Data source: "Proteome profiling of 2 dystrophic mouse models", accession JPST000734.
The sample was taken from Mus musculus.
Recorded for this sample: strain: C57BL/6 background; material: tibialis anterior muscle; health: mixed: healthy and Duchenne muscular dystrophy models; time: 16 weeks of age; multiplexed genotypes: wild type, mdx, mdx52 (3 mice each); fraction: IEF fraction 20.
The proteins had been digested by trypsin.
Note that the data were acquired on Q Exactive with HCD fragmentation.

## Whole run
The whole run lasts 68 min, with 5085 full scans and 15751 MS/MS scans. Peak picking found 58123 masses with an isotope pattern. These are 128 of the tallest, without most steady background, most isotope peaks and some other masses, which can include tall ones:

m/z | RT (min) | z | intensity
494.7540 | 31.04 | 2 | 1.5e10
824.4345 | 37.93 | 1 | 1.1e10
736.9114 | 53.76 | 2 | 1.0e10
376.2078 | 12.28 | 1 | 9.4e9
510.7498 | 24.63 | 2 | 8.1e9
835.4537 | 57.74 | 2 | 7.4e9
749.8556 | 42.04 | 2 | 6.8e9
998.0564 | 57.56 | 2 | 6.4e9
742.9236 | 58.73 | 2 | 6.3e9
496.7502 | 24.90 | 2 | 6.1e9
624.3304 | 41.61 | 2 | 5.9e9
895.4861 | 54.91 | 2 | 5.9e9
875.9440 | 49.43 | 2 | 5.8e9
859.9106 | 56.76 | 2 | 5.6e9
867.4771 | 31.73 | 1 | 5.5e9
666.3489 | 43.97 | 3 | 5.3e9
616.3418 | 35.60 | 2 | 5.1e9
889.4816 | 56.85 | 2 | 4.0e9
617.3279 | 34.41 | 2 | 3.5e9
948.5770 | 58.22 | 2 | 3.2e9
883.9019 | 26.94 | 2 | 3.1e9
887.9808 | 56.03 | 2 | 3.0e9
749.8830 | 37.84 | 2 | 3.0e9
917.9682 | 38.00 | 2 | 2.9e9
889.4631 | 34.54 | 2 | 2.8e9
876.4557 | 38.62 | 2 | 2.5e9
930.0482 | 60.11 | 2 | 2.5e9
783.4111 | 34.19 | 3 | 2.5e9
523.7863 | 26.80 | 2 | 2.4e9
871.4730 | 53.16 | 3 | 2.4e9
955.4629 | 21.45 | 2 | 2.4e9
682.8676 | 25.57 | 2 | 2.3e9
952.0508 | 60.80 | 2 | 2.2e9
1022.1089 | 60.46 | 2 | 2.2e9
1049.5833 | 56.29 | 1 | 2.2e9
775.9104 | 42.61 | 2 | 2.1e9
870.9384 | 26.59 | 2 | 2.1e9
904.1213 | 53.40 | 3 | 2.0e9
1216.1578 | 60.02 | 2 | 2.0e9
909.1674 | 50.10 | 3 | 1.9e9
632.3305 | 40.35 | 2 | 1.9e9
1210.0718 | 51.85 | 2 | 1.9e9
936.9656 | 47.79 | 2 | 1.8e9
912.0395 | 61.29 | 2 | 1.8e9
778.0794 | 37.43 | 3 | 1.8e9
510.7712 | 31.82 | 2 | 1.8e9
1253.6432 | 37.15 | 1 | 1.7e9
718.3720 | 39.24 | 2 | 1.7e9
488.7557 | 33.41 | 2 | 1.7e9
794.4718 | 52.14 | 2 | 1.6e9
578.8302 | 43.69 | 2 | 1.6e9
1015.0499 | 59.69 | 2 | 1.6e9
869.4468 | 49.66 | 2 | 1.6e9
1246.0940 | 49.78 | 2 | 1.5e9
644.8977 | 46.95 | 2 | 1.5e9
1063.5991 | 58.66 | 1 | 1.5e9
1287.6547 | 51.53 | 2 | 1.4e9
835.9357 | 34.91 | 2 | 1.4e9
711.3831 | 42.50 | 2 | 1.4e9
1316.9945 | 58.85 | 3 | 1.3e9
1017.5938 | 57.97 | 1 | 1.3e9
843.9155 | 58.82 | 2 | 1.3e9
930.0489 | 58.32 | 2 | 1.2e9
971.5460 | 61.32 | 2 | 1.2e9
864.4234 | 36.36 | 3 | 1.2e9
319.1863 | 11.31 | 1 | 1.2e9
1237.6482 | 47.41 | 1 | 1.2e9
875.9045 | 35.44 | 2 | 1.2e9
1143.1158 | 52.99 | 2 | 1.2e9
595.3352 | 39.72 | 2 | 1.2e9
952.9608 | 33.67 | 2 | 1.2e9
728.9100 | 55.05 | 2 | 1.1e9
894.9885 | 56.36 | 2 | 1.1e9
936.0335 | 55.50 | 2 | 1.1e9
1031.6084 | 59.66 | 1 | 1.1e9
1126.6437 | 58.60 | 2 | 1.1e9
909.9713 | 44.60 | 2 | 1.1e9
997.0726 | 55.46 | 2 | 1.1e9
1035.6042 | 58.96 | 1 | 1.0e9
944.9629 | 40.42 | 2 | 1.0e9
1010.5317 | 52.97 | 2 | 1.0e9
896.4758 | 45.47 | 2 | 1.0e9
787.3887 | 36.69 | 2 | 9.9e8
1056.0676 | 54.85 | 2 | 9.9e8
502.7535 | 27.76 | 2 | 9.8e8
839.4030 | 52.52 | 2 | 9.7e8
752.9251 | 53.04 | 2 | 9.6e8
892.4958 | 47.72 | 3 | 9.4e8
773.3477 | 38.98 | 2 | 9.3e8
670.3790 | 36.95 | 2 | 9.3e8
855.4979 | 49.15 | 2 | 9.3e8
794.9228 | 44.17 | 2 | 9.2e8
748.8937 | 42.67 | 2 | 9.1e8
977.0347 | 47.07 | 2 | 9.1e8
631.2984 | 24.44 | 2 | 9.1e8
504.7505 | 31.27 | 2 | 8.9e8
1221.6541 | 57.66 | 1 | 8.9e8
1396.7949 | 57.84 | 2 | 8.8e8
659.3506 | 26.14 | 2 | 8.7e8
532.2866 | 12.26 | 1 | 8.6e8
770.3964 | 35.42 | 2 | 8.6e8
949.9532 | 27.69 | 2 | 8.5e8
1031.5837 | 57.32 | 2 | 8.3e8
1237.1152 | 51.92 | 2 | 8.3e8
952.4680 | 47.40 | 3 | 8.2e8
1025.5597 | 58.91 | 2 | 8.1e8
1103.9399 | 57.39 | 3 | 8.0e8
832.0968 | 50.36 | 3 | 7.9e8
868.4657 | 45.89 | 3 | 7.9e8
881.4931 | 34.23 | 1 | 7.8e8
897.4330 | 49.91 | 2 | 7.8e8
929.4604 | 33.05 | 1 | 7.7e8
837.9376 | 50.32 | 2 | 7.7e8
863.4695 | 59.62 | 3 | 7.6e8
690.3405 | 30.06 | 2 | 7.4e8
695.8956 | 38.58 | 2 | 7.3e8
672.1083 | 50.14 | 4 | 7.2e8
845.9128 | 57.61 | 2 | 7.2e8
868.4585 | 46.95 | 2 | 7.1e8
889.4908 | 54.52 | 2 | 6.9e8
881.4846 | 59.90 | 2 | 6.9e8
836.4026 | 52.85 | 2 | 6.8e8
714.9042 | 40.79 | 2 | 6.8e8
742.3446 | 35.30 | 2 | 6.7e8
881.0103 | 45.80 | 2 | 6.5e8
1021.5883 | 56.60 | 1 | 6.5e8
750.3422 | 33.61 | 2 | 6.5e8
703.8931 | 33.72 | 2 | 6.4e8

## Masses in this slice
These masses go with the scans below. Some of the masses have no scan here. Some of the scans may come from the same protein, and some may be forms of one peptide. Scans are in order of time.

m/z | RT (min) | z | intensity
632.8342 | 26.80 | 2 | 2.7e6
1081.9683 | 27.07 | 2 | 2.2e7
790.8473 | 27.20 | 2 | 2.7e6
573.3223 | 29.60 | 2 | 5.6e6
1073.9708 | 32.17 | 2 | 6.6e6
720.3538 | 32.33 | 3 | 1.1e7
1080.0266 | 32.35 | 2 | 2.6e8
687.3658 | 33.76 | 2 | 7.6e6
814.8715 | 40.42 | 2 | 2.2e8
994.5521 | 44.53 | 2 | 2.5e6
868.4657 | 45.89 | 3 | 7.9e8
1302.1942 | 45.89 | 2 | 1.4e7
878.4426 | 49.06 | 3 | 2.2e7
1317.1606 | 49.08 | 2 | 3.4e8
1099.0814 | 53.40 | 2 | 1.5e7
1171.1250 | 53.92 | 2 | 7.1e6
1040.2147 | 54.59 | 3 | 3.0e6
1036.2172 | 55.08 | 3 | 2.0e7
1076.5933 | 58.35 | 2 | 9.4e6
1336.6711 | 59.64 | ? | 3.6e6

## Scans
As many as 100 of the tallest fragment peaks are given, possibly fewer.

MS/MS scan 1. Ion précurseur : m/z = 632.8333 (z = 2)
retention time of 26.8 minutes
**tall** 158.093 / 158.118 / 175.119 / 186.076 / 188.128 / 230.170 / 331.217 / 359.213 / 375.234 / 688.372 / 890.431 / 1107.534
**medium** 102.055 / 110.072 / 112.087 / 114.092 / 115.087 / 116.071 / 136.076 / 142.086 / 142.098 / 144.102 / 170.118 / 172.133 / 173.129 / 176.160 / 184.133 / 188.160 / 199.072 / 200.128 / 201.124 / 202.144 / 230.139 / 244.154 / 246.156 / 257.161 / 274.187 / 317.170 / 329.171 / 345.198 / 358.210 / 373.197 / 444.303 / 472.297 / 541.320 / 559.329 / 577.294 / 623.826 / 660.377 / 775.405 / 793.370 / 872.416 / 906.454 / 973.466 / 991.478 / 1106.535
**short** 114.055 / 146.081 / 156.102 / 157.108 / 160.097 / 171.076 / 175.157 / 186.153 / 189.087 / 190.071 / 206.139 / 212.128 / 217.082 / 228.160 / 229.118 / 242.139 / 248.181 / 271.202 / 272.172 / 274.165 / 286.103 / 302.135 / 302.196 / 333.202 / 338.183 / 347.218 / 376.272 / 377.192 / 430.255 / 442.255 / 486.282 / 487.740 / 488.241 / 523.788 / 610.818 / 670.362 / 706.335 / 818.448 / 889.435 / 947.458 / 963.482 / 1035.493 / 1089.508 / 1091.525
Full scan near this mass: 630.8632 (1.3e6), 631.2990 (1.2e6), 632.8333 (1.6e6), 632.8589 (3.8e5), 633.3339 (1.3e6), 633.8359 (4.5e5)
Peptide: (+229.16)-ELSESN(+0.98)TVR
Probability correct: 99%
From: Titin (Ttn, A2ASS6)
Peak identities:
* 175.119 = y1
* 274.187 = y2
* 375.234 = y3
* 577.294 = y5
* 706.335 = y6
* 793.370 = y7
* 906.454 = y8
* 359.213 = b1
* 472.297 = b2
* 559.329 = b3
* 688.372 = b4
* 775.405 = b5
* 890.431 = b6
* 991.478 = b7
* 157.108 = y1-18
* 158.093 = y1-17
* 257.161 = y2-17
* 358.210 = y3-17
* 889.435 = y8-17
* 541.320 = b3-18
* 670.362 = b4-18
* 872.416 = b6-18
* 973.466 = b7-18
* 331.217 = a1
* 444.303 = a2
* 660.377 = a4
* 963.482 = a7
* 623.826 = precursor-18^2
* 173.129 = LS-28 internal
* 189.087 = SE-28 internal
* 199.072 = SE-18 internal
* 201.124 = LS internal
* 217.082 = SE internal
* 102.055 = imm E
* 112.087 = imm R-17
* 230.170 = cleaved tag

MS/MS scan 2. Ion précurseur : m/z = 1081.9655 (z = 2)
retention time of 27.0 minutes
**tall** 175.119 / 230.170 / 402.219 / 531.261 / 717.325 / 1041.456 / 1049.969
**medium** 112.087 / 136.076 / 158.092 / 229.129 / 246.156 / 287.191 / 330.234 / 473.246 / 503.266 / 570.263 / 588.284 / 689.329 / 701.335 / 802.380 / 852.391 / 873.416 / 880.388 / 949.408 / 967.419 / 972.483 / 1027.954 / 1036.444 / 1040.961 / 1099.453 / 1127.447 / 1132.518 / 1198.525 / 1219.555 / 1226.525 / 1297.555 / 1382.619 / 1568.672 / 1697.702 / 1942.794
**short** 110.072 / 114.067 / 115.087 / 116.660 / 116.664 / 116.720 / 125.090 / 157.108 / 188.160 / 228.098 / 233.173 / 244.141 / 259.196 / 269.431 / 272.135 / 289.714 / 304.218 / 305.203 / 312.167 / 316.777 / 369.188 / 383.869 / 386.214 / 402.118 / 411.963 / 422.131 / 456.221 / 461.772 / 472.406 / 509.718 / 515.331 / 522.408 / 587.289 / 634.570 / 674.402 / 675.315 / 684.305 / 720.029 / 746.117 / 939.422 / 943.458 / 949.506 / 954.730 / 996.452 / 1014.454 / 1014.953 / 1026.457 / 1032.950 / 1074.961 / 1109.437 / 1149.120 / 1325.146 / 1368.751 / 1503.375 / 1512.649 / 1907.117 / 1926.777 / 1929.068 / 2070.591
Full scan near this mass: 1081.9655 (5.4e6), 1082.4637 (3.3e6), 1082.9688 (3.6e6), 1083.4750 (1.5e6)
Peptide: (+229.16)-GDEGEYSC(+57.02)VATNNSGM(+15.99)AR
Probability correct: 99%
From: a variant or close relative of Titin (Ttn, A2ASS6)
Peak identities:
* 175.119 = y1
* 246.156 = y2
* 287.191 = b1
* 402.219 = b2
* 531.261 = b3
* 588.284 = b4
* 717.325 = b5
* 880.388 = b6
* 967.419 = b7
* 1127.447 = b8
* 1226.525 = b9
* 1297.555 = b10
* 1512.649 = b12
* 157.108 = y1-18
* 158.092 = y1-17
* 229.129 = y2-17
* 386.214 = y4-64
* 473.246 = y5-64
* 587.289 = y6-64
* 701.335 = y7-64
* 802.380 = y8-64
* 873.416 = y9-64
* 972.483 = y10-64
* 1132.518 = y11-64
* 1219.555 = y12-64
* 1382.619 = y13-64
* 1568.672 = y15-64
* 949.408 = b7-18
* 1109.437 = b8-18
* 259.196 = a1
* 503.266 = a3
* 689.329 = a5
* 852.391 = a6
* 939.422 = a7
* 1099.453 = a8
* 1198.525 = a9
* 1049.969 = precursor-64^2
* 112.087 = imm R-17
* 136.076 = imm Y
* 230.170 = cleaved tag

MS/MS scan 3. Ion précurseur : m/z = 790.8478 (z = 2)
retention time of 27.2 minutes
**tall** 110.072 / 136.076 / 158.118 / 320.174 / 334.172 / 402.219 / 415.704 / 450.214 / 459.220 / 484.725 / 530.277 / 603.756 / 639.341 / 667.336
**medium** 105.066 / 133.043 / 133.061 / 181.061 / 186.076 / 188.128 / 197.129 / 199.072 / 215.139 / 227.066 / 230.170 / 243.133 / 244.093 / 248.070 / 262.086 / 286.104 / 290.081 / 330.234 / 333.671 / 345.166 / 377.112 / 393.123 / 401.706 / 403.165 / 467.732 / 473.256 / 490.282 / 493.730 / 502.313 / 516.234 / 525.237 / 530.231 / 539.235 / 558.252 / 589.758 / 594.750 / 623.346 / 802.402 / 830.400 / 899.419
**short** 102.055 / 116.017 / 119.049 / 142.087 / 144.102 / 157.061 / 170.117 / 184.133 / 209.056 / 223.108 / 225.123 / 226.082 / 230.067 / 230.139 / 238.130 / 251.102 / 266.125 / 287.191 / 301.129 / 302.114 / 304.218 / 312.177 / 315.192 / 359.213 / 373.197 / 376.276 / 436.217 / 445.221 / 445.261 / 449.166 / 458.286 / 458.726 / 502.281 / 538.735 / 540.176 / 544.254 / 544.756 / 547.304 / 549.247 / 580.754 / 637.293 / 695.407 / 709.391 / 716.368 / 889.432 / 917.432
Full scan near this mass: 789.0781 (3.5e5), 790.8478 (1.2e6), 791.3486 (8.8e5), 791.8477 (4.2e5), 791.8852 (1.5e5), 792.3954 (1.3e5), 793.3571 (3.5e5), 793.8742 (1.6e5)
Peptide: (+229.16)-GDAGHYSC(+57.02)EIEN
Probability correct: 99%
From: Titin (Ttn, A2ASS6)
Peak identities:
* 133.061 = y1
* 287.191 = b1
* 402.219 = b2
* 473.256 = b3
* 530.277 = b4
* 667.336 = b5
* 830.400 = b6
* 415.704 = b6^2
* 917.432 = b7
* 459.220 = b7^2
* 539.235 = b8^2
* 603.756 = b9^2
* 244.093 = y2-18
* 899.419 = b7-18
* 450.214 = b7-18^2
* 530.231 = b8-18^2
* 594.750 = b9-18^2
* 445.261 = a3
* 502.281 = a4
* 639.341 = a5
* 802.402 = a6
* 889.432 = a7
* 215.139 = EI-28 internal
* 223.108 = YS-28 internal
* 225.123 = EI-18 internal
* 243.133 = EI internal
* 248.070 = SC(+57.02) internal
* 251.102 = YS internal
* 262.086 = C(+57.02)E-28 internal
* 266.125 = AGH internal
* 290.081 = C(+57.02)E internal
* 301.129 = HY internal
* 377.112 = SC(+57.02)E internal
* 403.165 = C(+57.02)EI internal
* 540.176 = YSC(+57.02)E internal
* 102.055 = imm E
* 110.072 = imm H
* 133.043 = imm C(cam)
* 136.076 = imm Y
* 230.170 = cleaved tag

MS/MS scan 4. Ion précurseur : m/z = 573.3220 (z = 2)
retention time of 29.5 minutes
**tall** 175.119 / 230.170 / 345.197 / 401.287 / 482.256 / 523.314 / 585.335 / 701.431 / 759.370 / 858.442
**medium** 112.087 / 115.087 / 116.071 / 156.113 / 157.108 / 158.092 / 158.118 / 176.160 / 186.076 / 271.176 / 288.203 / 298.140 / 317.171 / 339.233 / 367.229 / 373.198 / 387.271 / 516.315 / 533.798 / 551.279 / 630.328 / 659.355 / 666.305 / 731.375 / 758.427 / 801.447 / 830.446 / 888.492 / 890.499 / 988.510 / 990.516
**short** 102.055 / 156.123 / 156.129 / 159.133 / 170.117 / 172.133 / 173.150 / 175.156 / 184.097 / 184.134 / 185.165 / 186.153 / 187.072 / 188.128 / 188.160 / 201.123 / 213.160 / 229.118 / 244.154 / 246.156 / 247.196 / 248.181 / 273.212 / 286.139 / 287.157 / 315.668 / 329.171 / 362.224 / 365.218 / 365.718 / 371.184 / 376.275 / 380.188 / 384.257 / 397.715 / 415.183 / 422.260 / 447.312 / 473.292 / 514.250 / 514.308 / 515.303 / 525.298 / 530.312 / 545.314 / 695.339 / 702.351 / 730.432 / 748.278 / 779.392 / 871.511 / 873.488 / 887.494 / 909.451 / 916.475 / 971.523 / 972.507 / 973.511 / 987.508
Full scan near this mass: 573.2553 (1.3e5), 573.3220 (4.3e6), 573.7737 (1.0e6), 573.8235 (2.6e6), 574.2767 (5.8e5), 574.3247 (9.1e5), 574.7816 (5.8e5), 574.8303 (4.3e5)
Peptide: (+229.16)-DK(+100.02)GEVIR
Probability correct: 85%
From: Titin (Ttn, A2ASS6)
Peak identities:
* 175.119 = y1
* 288.203 = y2
* 387.271 = y3
* 516.315 = y4
* 801.447 = y6
* 345.197 = b1
* 630.328 = b3
* 759.370 = b4
* 380.188 = b4^2
* 858.442 = b5
* 971.523 = b6
* 157.108 = y1-18
* 158.092 = y1-17
* 271.176 = y2-17
* 371.184 = b4-18^2
* 545.314 = a2
* 731.375 = a4
* 830.446 = a5
* 286.139 = GEV internal
* 415.183 = K(+100.02)GE internal
* 514.250 = K(+100.02)GEV internal
* 102.055 = imm E
* 112.087 = imm R-17
* 230.170 = cleaved tag

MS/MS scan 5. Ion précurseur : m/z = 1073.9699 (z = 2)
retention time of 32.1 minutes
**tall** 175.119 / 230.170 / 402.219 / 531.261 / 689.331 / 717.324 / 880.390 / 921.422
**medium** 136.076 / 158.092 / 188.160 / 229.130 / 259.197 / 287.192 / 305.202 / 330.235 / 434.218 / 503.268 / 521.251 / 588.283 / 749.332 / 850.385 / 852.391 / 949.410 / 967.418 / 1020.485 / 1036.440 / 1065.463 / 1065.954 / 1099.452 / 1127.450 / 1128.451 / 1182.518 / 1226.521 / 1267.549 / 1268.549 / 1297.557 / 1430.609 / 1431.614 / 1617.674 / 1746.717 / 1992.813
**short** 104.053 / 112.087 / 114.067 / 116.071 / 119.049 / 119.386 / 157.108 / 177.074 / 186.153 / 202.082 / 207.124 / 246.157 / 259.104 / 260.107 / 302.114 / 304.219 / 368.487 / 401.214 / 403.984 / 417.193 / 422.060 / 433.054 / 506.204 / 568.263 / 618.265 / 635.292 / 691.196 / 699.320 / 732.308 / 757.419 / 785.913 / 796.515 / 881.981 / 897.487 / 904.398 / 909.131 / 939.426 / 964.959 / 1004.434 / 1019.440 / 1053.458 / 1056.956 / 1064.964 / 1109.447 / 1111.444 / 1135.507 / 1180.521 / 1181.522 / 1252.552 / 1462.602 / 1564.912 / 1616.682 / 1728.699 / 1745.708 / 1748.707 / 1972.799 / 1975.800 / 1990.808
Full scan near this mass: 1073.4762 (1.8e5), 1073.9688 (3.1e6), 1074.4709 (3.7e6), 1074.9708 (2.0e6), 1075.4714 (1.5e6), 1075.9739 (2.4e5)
Relative to scan 2, this peptide measures about 15.99 Da lighter. Recurring here: scan 2's b5, b6, b7, b8, b9, b10, y1 and y2.
Peptide: (+229.16)-GDEGEYSC(+57.02)VATNNSGMAR
Probability correct: 99%
From: a variant or close relative of Titin (Ttn, A2ASS6)
Peak identities:
* 175.119 = y1
* 246.157 = y2
* 434.218 = y4
* 521.251 = y5
* 635.292 = y6
* 749.332 = y7
* 850.385 = y8
* 921.422 = y9
* 1020.485 = y10
* 1180.521 = y11
* 1267.549 = y12
* 1430.609 = y13
* 1616.682 = y15
* 1745.708 = y16
* 287.192 = b1
* 402.219 = b2
* 531.261 = b3
* 588.283 = b4
* 717.324 = b5
* 880.390 = b6
* 967.418 = b7
* 1127.450 = b8
* 1226.521 = b9
* 1297.557 = b10
* 157.108 = y1-18
* 158.092 = y1-17
* 229.130 = y2-17
* 417.193 = y4-17
* 618.265 = y6-17
* 732.308 = y7-17
* 904.398 = y9-17
* 1728.699 = y16-17
* 699.320 = b5-18
* 949.410 = b7-18
* 1109.447 = b8-18
* 259.197 = a1
* 503.268 = a3
* 689.331 = a5
* 852.391 = a6
* 939.426 = a7
* 1099.452 = a8
* 1064.964 = precursor-18^2
* 1065.463 = precursor-17^2
* 202.082 = NS internal
* 259.104 = NSG internal
* 260.107 = C(+57.02)V internal
* 104.053 = imm M
* 112.087 = imm R-17
* 136.076 = imm Y
* 230.170 = cleaved tag
* 1128.451 = b8 13C
* 1181.522 = y11 13C
* 1268.549 = y12 13C
* 1431.614 = y13 13C

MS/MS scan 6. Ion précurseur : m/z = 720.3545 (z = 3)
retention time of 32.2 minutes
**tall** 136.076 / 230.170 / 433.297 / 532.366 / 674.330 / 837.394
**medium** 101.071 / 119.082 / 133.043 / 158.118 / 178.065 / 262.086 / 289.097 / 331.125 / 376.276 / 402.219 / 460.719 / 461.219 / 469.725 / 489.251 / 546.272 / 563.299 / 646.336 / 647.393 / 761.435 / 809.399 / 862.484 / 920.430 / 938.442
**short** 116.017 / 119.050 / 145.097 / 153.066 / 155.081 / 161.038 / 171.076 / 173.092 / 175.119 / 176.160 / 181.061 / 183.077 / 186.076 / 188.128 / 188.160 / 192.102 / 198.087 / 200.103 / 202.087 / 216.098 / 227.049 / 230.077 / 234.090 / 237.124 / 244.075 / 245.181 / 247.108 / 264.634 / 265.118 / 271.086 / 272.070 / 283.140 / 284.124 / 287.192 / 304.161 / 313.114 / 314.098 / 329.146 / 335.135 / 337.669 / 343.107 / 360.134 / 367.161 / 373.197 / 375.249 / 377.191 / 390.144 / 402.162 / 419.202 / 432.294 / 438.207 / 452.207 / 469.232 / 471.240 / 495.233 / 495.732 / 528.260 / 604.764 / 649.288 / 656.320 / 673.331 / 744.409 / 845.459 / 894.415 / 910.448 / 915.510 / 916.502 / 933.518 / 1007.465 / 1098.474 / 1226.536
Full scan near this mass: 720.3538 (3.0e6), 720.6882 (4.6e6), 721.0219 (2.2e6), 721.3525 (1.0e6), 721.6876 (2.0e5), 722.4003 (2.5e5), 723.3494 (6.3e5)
Peptide: (+229.16)-GDSGQYTC(+57.02)QATNDVGK(+229.16)
Probability correct: 99%
From: Titin (Ttn, A2ASS6)
Peak identities:
* 376.276 = y1
* 433.297 = y2
* 532.366 = y3
* 647.393 = y4
* 761.435 = y5
* 862.484 = y6
* 933.518 = y7
* 287.192 = b1
* 402.219 = b2
* 489.251 = b3
* 546.272 = b4
* 674.330 = b5
* 837.394 = b6
* 938.442 = b7
* 1098.474 = b8
* 1226.536 = b9
* 744.409 = y5-17
* 845.459 = y6-17
* 915.510 = y7-18
* 916.502 = y7-17
* 471.240 = b3-18
* 528.260 = b4-18
* 656.320 = b5-18
* 920.430 = b7-18
* 646.336 = a5
* 809.399 = a6
* 910.448 = a7
* 145.097 = AT-28 internal
* 155.081 = AT-18 internal
* 173.092 = AT internal
* 198.087 = TN-18 internal
* 200.103 = QA internal
* 216.098 = TN internal
* 230.077 = ND internal
* 234.090 = TC(+57.02)-28 internal
* 237.124 = YT-28 internal
* 244.075 = TC(+57.02)-18 internal
* 247.108 = YT-18 internal
* 262.086 = TC(+57.02) internal
* 265.118 = YT internal
* 289.097 = C(+57.02)Q internal
* 313.114 = TND-18 internal
* 329.146 = NDV internal
* 331.125 = TND internal
* 360.134 = C(+57.02)QA internal
* 390.144 = TC(+57.02)Q internal
* 402.162 = ATND internal
* 101.071 = imm Q
* 133.043 = imm C(cam)
* 136.076 = imm Y
* 230.170 = cleaved tag

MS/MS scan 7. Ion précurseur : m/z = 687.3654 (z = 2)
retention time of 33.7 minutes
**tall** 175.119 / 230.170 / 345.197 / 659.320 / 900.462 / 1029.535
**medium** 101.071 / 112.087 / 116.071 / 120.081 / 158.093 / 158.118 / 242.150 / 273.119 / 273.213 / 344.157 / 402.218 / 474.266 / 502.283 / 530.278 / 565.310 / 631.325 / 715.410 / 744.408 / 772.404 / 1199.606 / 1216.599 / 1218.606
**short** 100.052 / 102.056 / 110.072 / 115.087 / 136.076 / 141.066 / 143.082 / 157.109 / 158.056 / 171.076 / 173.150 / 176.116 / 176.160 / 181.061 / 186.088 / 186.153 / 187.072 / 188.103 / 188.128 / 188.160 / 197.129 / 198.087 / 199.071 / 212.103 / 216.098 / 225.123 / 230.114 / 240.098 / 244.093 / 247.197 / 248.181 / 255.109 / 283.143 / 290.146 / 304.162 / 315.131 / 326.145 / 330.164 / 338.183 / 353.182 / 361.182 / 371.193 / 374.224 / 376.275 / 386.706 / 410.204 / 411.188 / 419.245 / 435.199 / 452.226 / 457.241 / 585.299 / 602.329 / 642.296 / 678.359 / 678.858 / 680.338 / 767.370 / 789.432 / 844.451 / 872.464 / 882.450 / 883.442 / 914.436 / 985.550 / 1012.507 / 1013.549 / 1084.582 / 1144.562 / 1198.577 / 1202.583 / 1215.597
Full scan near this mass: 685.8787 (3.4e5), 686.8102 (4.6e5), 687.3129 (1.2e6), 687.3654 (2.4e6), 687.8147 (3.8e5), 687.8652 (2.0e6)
Peptide: (+229.16)-DGQELQIADR
Probability correct: 99%
From: Titin (Ttn, A2ASS6)
Peak identities:
* 175.119 = y1
* 290.146 = y2
* 361.182 = y3
* 474.266 = y4
* 602.329 = y5
* 715.410 = y6
* 844.451 = y7
* 1029.535 = y9
* 345.197 = b1
* 402.218 = b2
* 530.278 = b3
* 659.320 = b4
* 772.404 = b5
* 900.462 = b6
* 1013.549 = b7
* 1084.582 = b8
* 1199.606 = b9
* 157.109 = y1-18
* 158.093 = y1-17
* 273.119 = y2-17
* 344.157 = y3-17
* 457.241 = y4-17
* 585.299 = y5-17
* 1012.507 = y9-17
* 642.296 = b4-17
* 882.450 = b6-18
* 883.442 = b6-17
* 374.224 = a2
* 502.283 = a3
* 631.325 = a4
* 744.408 = a5
* 872.464 = a6
* 985.550 = a7
* 678.359 = precursor-18^2
* 678.858 = precursor-17^2
* 186.088 = GQ internal
* 187.072 = AD internal
* 242.150 = LQ internal
* 315.131 = GQE internal
* 353.182 = QEL-18 internal
* 371.193 = QEL internal
* 101.071 = imm Q
* 102.056 = imm E
* 112.087 = imm R-17
* 230.170 = cleaved tag

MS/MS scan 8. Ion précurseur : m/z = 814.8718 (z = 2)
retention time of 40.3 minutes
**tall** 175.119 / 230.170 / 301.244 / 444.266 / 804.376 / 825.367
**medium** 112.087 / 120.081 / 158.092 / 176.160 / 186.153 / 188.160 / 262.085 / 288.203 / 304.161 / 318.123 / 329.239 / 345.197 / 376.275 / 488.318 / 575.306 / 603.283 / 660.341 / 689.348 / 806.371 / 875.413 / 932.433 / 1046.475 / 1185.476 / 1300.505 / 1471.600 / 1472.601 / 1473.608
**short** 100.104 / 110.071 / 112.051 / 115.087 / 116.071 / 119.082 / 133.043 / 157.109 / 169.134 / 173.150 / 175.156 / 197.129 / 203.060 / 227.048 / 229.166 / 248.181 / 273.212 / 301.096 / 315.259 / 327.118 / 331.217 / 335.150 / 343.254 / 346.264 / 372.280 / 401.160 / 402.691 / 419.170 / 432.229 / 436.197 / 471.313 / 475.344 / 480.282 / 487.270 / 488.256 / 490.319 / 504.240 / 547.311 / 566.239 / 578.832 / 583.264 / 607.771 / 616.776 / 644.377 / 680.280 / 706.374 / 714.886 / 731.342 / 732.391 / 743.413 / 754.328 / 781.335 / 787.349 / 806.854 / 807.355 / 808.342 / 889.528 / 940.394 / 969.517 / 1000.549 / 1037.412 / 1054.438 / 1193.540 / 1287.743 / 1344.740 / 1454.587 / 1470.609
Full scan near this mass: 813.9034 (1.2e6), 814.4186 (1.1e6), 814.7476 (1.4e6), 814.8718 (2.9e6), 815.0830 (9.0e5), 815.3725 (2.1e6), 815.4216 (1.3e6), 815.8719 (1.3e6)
Peptide: (+229.16)-VDMNDAGNFTC(+57.02)R
Probability correct: 99%
From: Titin (Ttn, A2ASS6)
Peak identities:
* 175.119 = y1
* 335.150 = y2
* 436.197 = y3
* 583.264 = y4
* 754.328 = y6
* 825.367 = y7
* 940.394 = y8
* 1054.438 = y9
* 1185.476 = y10
* 1300.505 = y11
* 329.239 = b1
* 444.266 = b2
* 575.306 = b3
* 689.348 = b4
* 804.376 = b5
* 875.413 = b6
* 932.433 = b7
* 1046.475 = b8
* 1193.540 = b9
* 157.109 = y1-18
* 158.092 = y1-17
* 318.123 = y2-17
* 419.170 = y3-17
* 566.239 = y4-17
* 680.280 = y5-17
* 807.355 = y7-18
* 808.342 = y7-17
* 1037.412 = y9-17
* 787.349 = b5-17
* 301.244 = a1
* 547.311 = a3
* 262.085 = TC(+57.02) internal
* 112.087 = imm R-17
* 120.081 = imm F
* 133.043 = imm C(cam)
* 230.170 = cleaved tag

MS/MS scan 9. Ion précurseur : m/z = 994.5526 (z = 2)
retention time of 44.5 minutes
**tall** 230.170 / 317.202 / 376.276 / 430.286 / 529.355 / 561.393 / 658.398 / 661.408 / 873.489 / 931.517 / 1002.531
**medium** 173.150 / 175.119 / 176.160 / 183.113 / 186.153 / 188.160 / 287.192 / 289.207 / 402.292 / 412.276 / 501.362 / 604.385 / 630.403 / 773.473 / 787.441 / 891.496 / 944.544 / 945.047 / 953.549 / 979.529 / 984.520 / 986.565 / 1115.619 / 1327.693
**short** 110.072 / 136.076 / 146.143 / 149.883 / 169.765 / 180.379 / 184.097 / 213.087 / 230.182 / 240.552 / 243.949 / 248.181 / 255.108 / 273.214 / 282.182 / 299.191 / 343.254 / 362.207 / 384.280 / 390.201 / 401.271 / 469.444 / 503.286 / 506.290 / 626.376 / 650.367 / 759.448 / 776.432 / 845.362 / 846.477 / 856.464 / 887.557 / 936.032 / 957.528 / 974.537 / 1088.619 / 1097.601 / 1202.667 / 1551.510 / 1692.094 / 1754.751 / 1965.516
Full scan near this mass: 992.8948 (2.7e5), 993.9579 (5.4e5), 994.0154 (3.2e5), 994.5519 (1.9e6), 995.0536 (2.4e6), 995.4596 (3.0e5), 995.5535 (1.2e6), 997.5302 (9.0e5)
Peptide: (+229.16)-SLVEESQLPDGK(+100.02)K(+229.16)
Probability correct: 90%
From: Titin (Ttn, A2ASS6)
Peak identities:
* 376.276 = y1
* 604.385 = y2
* 661.408 = y3
* 776.432 = y4
* 873.489 = y5
* 986.565 = y6
* 317.202 = b1
* 430.286 = b2
* 529.355 = b3
* 658.398 = b4
* 787.441 = b5
* 1002.531 = b7
* 1115.619 = b8
* 1327.693 = b10
* 412.276 = b2-18
* 856.464 = b6-18
* 984.520 = b7-18
* 1097.601 = b8-18
* 289.207 = a1
* 402.292 = a2
* 501.362 = a3
* 630.403 = a4
* 759.448 = a5
* 974.537 = a7
* 213.087 = PD internal
* 230.170 = cleaved tag

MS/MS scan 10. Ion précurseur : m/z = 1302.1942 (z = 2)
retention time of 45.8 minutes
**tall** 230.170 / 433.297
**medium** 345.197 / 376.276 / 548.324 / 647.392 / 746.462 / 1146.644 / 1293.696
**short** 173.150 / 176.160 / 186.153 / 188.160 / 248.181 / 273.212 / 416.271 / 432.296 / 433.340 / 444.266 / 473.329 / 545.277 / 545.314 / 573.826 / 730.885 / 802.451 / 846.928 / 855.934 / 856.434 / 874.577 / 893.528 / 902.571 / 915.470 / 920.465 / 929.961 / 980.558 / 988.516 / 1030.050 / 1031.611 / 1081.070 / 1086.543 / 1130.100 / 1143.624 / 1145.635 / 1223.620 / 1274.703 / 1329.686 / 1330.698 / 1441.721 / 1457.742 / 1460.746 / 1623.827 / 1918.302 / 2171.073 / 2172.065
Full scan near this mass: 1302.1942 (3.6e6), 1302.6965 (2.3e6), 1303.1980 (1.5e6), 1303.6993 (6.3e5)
Peptide: (+229.16)-DVTK(+229.16)EDQGEYSFVVDGK(+229.16)
Probability correct: 99%
From: Titin (Ttn, A2ASS6)
Peak identities:
* 376.276 = y1
* 433.297 = y2
* 548.324 = y3
* 647.392 = y4
* 746.462 = y5
* 893.528 = y6
* 980.558 = y7
* 1143.624 = y8
* 1329.686 = y10
* 1457.742 = y11
* 1030.050 = y14^2
* 1130.100 = y16^2
* 345.197 = b1
* 444.266 = b2
* 545.314 = b3
* 902.571 = b4
* 1031.611 = b5
* 1146.644 = b6
* 1274.703 = b7
* 730.885 = b9^2
* 1623.827 = b10
* 855.934 = b11^2
* 2171.073 = b15
* 846.928 = b11-18^2
* 920.465 = b12-18^2
* 416.271 = a2
* 874.577 = a4
* 230.170 = cleaved tag
* 856.434 = b11^2 13C
* 1330.698 = y10 13C

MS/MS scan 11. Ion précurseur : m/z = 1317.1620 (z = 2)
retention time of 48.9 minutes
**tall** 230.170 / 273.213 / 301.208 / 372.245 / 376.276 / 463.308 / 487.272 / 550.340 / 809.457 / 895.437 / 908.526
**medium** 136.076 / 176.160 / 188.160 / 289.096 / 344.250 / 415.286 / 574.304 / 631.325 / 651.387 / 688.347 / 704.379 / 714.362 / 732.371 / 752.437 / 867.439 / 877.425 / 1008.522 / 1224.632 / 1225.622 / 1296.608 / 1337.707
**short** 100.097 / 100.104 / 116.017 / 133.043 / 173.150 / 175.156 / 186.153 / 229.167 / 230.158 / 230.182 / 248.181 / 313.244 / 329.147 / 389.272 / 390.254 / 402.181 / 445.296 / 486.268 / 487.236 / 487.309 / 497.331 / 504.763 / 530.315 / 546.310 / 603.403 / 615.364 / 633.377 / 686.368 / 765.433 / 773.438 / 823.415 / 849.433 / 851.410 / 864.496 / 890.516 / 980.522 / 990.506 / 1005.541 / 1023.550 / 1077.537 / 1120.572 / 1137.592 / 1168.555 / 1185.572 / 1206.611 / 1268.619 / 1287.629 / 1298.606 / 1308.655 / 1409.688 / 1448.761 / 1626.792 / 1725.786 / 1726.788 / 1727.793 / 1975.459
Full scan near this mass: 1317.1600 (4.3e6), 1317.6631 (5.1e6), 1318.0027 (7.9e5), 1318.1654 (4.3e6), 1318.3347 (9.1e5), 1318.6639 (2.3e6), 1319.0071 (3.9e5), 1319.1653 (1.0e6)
Peptide: (+229.16)-AADSGTYIC(+57.02)QLSNDVGTTSSK(+229.16)
Probability correct: 99%
From: Titin (Ttn, A2ASS6)
Peak identities:
* 376.276 = y1
* 463.308 = y2
* 550.340 = y3
* 651.387 = y4
* 752.437 = y5
* 809.457 = y6
* 908.526 = y7
* 1023.550 = y8
* 1137.592 = y9
* 1224.632 = y10
* 1337.707 = y11
* 301.208 = b1
* 372.245 = b2
* 487.272 = b3
* 574.304 = b4
* 631.325 = b5
* 732.371 = b6
* 895.437 = b7
* 1008.522 = b8
* 1168.555 = b9
* 1296.608 = b10
* 1409.688 = b11
* 1725.786 = b14
* 445.296 = y2-18
* 633.377 = y4-18
* 890.516 = y7-18
* 1005.541 = y8-18
* 1120.572 = y9-17
* 1206.611 = y10-18
* 714.362 = b6-18
* 877.425 = b7-18
* 990.506 = b8-18
* 273.213 = a1
* 344.250 = a2
* 546.310 = a4
* 704.379 = a6
* 867.439 = a7
* 980.522 = a8
* 1268.619 = a10
* 1308.655 = precursor-17^2
* 289.096 = C(+57.02)Q internal
* 329.147 = NDV internal
* 402.181 = IC(+57.02)Q internal
* 133.043 = imm C(cam)
* 136.076 = imm Y
* 230.170 = cleaved tag
* 1726.788 = b14 13C
* 1727.793 = b14 13C2

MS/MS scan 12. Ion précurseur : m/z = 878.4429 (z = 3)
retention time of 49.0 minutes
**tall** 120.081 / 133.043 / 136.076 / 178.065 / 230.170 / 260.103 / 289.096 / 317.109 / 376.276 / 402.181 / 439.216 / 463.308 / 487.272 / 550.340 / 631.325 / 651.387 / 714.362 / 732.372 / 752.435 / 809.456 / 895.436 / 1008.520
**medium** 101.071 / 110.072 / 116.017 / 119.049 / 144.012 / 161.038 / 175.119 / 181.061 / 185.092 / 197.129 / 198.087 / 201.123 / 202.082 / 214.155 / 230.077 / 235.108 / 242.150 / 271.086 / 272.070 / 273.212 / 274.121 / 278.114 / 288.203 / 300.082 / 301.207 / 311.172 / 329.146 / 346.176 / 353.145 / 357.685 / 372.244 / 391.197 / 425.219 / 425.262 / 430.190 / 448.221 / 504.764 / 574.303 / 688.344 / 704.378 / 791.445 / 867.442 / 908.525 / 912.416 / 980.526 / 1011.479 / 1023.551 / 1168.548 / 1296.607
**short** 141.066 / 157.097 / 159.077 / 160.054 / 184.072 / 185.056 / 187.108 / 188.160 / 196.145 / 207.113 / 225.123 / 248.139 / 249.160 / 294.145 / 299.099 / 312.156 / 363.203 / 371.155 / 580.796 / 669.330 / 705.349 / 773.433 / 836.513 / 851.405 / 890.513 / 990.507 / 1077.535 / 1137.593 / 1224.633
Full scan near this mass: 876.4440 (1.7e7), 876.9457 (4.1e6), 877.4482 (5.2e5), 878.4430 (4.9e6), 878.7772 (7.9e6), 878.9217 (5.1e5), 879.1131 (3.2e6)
Same neutral mass as scan 11, at another charge and at about the same time. Shared peaks include scan 11's y3, y4, y5, y6, y7, y8, y9 and y10.
Peptide: (+229.16)-AADSGTYIC(+57.02)QLSNDVGTTSSK(+229.16)
Probability correct: 99%
From: Titin (Ttn, A2ASS6)
Peak identities:
* 376.276 = y1
* 463.308 = y2
* 550.340 = y3
* 651.387 = y4
* 752.435 = y5
* 809.456 = y6
* 908.525 = y7
* 1023.551 = y8
* 1137.593 = y9
* 1224.633 = y10
* 301.207 = b1
* 372.244 = b2
* 487.272 = b3
* 574.303 = b4
* 631.325 = b5
* 732.372 = b6
* 895.436 = b7
* 1008.520 = b8
* 1168.548 = b9
* 1296.607 = b10
* 791.445 = y6-18
* 890.513 = y7-18
* 714.362 = b6-18
* 990.507 = b8-18
* 273.212 = a1
* 704.378 = a6
* 867.442 = a7
* 980.526 = a8
* 141.066 = GT-18 internal
* 157.097 = VG internal
* 159.077 = GT internal
* 184.072 = SN-18 internal
* 201.123 = LS internal
* 202.082 = SN internal
* 214.155 = QL-28 internal
* 230.077 = ND internal
* 242.150 = QL internal
* 274.121 = IC(+57.02) internal
* 289.096 = C(+57.02)Q internal
* 299.099 = SND-18 internal
* 317.109 = SND internal
* 329.146 = NDV internal
* 402.181 = IC(+57.02)Q internal
* 430.190 = LSND internal
* 101.071 = imm Q
* 133.043 = imm C(cam)
* 136.076 = imm Y
* 230.170 = cleaved tag

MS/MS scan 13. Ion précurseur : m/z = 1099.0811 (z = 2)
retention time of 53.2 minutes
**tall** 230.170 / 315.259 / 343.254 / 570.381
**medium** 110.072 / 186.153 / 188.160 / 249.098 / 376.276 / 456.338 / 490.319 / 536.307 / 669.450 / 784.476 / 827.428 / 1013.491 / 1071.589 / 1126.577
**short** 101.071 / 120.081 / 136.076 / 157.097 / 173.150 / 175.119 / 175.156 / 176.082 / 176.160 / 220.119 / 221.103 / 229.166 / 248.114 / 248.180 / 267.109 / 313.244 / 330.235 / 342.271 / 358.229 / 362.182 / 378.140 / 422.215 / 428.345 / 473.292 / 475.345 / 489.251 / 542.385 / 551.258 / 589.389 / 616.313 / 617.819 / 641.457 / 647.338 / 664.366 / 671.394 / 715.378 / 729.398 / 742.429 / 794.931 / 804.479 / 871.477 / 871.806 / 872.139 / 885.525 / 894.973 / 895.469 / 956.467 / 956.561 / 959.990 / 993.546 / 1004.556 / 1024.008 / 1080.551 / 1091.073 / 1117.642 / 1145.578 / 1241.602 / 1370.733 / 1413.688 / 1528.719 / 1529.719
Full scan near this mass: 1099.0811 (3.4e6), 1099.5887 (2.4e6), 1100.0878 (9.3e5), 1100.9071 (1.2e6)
Peptide: (+229.16)-ILNVDTADIGEYQC(+57.02)K(+229.16)
Probability correct: 99%
From: Titin (Ttn, A2ASS6)
Peak identities:
* 376.276 = y1
* 536.307 = y2
* 664.366 = y3
* 827.428 = y4
* 956.467 = y5
* 1013.491 = y6
* 1126.577 = y7
* 1241.602 = y8
* 1413.688 = y10
* 1528.719 = y11
* 343.254 = b1
* 456.338 = b2
* 570.381 = b3
* 669.450 = b4
* 784.476 = b5
* 885.525 = b6
* 956.561 = b7
* 1071.589 = b8
* 1370.733 = b11
* 647.338 = y3-17
* 315.259 = a1
* 428.345 = a2
* 542.385 = a3
* 641.457 = a4
* 101.071 = imm Q
* 136.076 = imm Y
* 230.170 = cleaved tag
* 1529.719 = y11 13C

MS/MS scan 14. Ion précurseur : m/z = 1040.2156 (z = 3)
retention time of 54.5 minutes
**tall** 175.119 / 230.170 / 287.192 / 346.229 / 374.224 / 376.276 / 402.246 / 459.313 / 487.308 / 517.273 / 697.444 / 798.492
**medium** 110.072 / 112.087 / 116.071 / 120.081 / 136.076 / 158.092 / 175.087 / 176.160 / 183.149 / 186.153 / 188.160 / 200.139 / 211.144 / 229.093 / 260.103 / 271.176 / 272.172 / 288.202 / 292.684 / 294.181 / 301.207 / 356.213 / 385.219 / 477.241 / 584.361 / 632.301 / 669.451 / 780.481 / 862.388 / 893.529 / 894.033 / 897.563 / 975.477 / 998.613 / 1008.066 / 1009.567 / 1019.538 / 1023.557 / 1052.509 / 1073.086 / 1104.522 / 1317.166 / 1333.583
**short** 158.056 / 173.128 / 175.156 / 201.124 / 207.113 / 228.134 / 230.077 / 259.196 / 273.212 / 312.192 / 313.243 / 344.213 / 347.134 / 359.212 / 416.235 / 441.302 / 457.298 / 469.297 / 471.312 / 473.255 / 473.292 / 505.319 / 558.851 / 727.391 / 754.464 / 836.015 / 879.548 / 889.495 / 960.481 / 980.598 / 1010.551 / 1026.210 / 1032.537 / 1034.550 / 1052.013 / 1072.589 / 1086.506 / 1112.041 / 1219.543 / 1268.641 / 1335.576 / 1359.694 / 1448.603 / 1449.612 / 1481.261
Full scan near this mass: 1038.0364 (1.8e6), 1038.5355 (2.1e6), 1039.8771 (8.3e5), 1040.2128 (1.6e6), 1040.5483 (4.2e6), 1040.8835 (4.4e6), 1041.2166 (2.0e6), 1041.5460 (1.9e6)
Peptide: (+229.16)-GSLPITVTW(+15.99)LK(+229.16)DNDEITEDDNIR
Probability correct: 75%
From: Titin (Ttn, A2ASS6), if the peptide is right
Peak identities:
* 175.119 = y1
* 288.202 = y2
* 402.246 = y3
* 517.273 = y4
* 632.301 = y5
* 862.388 = y7
* 975.477 = y8
* 1104.522 = y9
* 1219.543 = y10
* 1333.583 = y11
* 1448.603 = y12
* 287.192 = b1
* 374.224 = b2
* 487.308 = b3
* 584.361 = b4
* 697.444 = b5
* 798.492 = b6
* 897.563 = b7
* 998.613 = b8
* 836.015 = b11^2
* 893.529 = b12^2
* 1008.066 = b14^2
* 1072.589 = b15^2
* 158.092 = y1-17
* 271.176 = y2-17
* 385.219 = y3-17
* 1086.506 = y9-18
* 1052.013 = y15-18^2
* 1052.509 = y15-17^2
* 356.213 = b2-18
* 469.297 = b3-18
* 780.481 = b6-18
* 879.548 = b7-18
* 980.598 = b8-18
* 259.196 = a1
* 346.229 = a2
* 459.313 = a3
* 669.451 = a5
* 173.128 = SL-28 internal
* 183.149 = LP-28 internal
* 200.139 = NI-28 internal
* 201.124 = SL internal
* 211.144 = LP internal
* 228.134 = NI internal
* 230.077 = DN internal
* 294.181 = PIT-18 internal
* 312.192 = PIT internal
* 473.292 = K(+229.16)D internal
* 112.087 = imm R-17
* 230.170 = cleaved tag
* 894.033 = b12^2 13C
* 1073.086 = b15^2 13C
* 1449.612 = y12 13C

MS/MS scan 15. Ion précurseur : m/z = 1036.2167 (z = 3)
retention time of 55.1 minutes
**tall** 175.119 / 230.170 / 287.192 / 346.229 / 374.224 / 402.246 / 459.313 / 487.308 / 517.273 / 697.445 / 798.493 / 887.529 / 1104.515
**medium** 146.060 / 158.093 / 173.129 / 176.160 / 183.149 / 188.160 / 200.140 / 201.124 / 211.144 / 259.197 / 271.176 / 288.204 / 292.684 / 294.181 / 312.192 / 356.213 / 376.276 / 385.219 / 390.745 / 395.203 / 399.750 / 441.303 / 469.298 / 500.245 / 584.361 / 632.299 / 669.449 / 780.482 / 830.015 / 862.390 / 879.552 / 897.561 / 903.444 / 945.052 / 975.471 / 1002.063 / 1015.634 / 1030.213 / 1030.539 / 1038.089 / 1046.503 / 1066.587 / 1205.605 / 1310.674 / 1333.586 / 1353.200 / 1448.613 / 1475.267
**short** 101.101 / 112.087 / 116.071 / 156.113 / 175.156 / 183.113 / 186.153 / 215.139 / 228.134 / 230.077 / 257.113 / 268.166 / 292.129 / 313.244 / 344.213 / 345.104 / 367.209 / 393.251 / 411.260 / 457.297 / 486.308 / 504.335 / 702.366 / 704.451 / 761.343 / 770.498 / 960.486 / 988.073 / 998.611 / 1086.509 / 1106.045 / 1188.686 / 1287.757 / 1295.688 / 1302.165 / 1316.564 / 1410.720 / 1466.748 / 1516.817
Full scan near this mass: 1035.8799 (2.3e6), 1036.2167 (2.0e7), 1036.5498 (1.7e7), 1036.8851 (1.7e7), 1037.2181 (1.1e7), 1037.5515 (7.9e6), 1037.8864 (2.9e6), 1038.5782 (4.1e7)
Peptide: (+229.16)-GSLPITVTW(+3.99)LK(+229.16)DNDEITEDDNIR
Probability correct: 90%
From: Titin (Ttn, A2ASS6)
Peak identities:
* 175.119 = y1
* 288.204 = y2
* 402.246 = y3
* 517.273 = y4
* 632.299 = y5
* 761.343 = y6
* 862.390 = y7
* 975.471 = y8
* 1104.515 = y9
* 1333.586 = y11
* 1448.613 = y12
* 903.444 = y13^2
* 1205.605 = y18^2
* 1310.674 = y20^2
* 1410.720 = y22^2
* 287.192 = b1
* 374.224 = b2
* 487.308 = b3
* 584.361 = b4
* 697.445 = b5
* 798.493 = b6
* 897.561 = b7
* 998.611 = b8
* 1188.686 = b9
* 830.015 = b11^2
* 887.529 = b12^2
* 1002.063 = b14^2
* 1066.587 = b15^2
* 1295.688 = b19^2
* 1353.200 = b20^2
* 158.093 = y1-17
* 271.176 = y2-17
* 385.219 = y3-17
* 500.245 = y4-17
* 1086.509 = y9-18
* 1316.564 = y11-17
* 1046.503 = y15-17^2
* 1302.165 = y20-17^2
* 356.213 = b2-18
* 469.298 = b3-18
* 780.482 = b6-18
* 879.552 = b7-18
* 259.197 = a1
* 346.229 = a2
* 459.313 = a3
* 669.449 = a5
* 770.498 = a6
* 1030.213 = precursor-18^3
* 1030.539 = precursor-17^3
* 173.129 = SL-28 internal
* 183.113 = SL-18 internal
* 183.149 = LP-28 internal
* 200.140 = NI-28 internal
* 201.124 = SL internal
* 211.144 = LP internal
* 215.139 = IT internal
* 228.134 = NI internal
* 230.077 = DN internal
* 292.129 = TW(+3.99) internal
* 294.181 = PIT-18 internal
* 312.192 = PIT internal
* 345.104 = DND internal
* 411.260 = SLPI internal
* 702.366 = K(+229.16)DND internal
* 112.087 = imm R-17
* 230.170 = cleaved tag

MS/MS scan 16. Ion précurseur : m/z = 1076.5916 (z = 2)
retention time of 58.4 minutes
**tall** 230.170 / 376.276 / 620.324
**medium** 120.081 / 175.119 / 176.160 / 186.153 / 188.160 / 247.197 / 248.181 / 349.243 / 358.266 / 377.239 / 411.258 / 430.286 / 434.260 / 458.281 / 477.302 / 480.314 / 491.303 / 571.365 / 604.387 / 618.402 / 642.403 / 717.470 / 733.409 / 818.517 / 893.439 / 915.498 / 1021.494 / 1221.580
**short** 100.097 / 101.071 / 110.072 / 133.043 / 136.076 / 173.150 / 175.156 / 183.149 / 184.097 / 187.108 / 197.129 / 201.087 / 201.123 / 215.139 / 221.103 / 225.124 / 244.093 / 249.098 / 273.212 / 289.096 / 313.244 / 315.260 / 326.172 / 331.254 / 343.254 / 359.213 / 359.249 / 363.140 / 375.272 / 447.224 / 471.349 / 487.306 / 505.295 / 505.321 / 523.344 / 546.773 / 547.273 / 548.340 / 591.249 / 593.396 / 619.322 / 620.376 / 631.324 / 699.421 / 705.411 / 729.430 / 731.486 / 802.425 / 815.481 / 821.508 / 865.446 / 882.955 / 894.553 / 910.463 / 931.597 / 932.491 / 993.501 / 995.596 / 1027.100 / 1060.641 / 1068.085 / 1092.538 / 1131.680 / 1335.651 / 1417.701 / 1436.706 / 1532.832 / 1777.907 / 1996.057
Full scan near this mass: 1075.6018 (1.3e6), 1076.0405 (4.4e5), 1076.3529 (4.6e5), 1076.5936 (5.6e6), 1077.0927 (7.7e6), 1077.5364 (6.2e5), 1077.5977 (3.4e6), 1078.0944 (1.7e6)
Peptide: (+229.16)-FGADIC(+57.02)QAELTIIDK(+229.16)
Probability correct: 99%
From: Titin (Ttn, A2ASS6)
Peak identities:
* 376.276 = y1
* 491.303 = y2
* 604.387 = y3
* 717.470 = y4
* 818.517 = y5
* 931.597 = y6
* 1060.641 = y7
* 1131.680 = y8
* 377.239 = b1
* 434.260 = b2
* 505.295 = b3
* 620.324 = b4
* 733.409 = b5
* 893.439 = b6
* 1021.494 = b7
* 1092.538 = b8
* 1221.580 = b9
* 358.266 = y1-18
* 359.249 = y1-17
* 1417.701 = b11-18
* 349.243 = a1
* 477.302 = a3
* 705.411 = a5
* 865.446 = a6
* 993.501 = a7
* 1068.085 = precursor-17^2
* 197.129 = LT-18 internal
* 201.087 = AE internal
* 215.139 = LT internal
* 244.093 = GAD internal
* 289.096 = C(+57.02)Q internal
* 101.071 = imm Q
* 120.081 = imm F
* 133.043 = imm C(cam)
* 230.170 = cleaved tag

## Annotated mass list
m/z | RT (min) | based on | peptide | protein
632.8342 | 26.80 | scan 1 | (+229.16)-ELSESN(+0.98)TVR | Ttn
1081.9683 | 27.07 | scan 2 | (+229.16)-GDEGEYSC(+57.02)VATNNSGM(+15.99)AR | a variant or close relative of Ttn
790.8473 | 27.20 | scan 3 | (+229.16)-GDAGHYSC(+57.02)EIEN | Ttn
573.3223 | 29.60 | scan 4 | (+229.16)-DK(+100.02)GEVIR | Ttn
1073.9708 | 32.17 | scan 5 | (+229.16)-GDEGEYSC(+57.02)VATNNSGMAR | a variant or close relative of Ttn
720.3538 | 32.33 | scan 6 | (+229.16)-GDSGQYTC(+57.02)QATNDVGK(+229.16) | Ttn
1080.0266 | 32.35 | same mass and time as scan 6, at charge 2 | (+229.16)-GDSGQYTC(+57.02)QATNDVGK(+229.16) | Ttn
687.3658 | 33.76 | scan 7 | (+229.16)-DGQELQIADR | Ttn
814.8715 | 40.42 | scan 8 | (+229.16)-VDMNDAGNFTC(+57.02)R | Ttn
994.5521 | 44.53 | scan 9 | (+229.16)-SLVEESQLPDGK(+100.02)K(+229.16) | Ttn
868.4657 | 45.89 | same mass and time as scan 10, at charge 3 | (+229.16)-DVTK(+229.16)EDQGEYSFVVDGK(+229.16) | Ttn
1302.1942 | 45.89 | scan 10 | (+229.16)-DVTK(+229.16)EDQGEYSFVVDGK(+229.16) | Ttn
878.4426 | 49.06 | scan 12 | (+229.16)-AADSGTYIC(+57.02)QLSNDVGTTSSK(+229.16) | Ttn
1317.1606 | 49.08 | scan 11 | (+229.16)-AADSGTYIC(+57.02)QLSNDVGTTSSK(+229.16) | Ttn
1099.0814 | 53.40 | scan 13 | (+229.16)-ILNVDTADIGEYQC(+57.02)K(+229.16) | Ttn
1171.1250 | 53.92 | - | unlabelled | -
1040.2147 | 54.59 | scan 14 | (+229.16)-GSLPITVTW(+15.99)LK(+229.16)DNDEITEDDNIR (uncertain) | Ttn, if the peptide is right
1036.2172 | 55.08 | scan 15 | (+229.16)-GSLPITVTW(+3.99)LK(+229.16)DNDEITEDDNIR | Ttn
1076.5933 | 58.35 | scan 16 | (+229.16)-FGADIC(+57.02)QAELTIIDK(+229.16) | Ttn
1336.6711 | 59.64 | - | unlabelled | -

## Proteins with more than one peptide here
- Scans 1, 2, 3, 4, 5, 6, 7, 8, 9, 10, 11, 12, 13, 15 and 16: 13 peptides of Titin (Ttn, A2ASS6) or of its close relatives. Scan 14 may belong here too.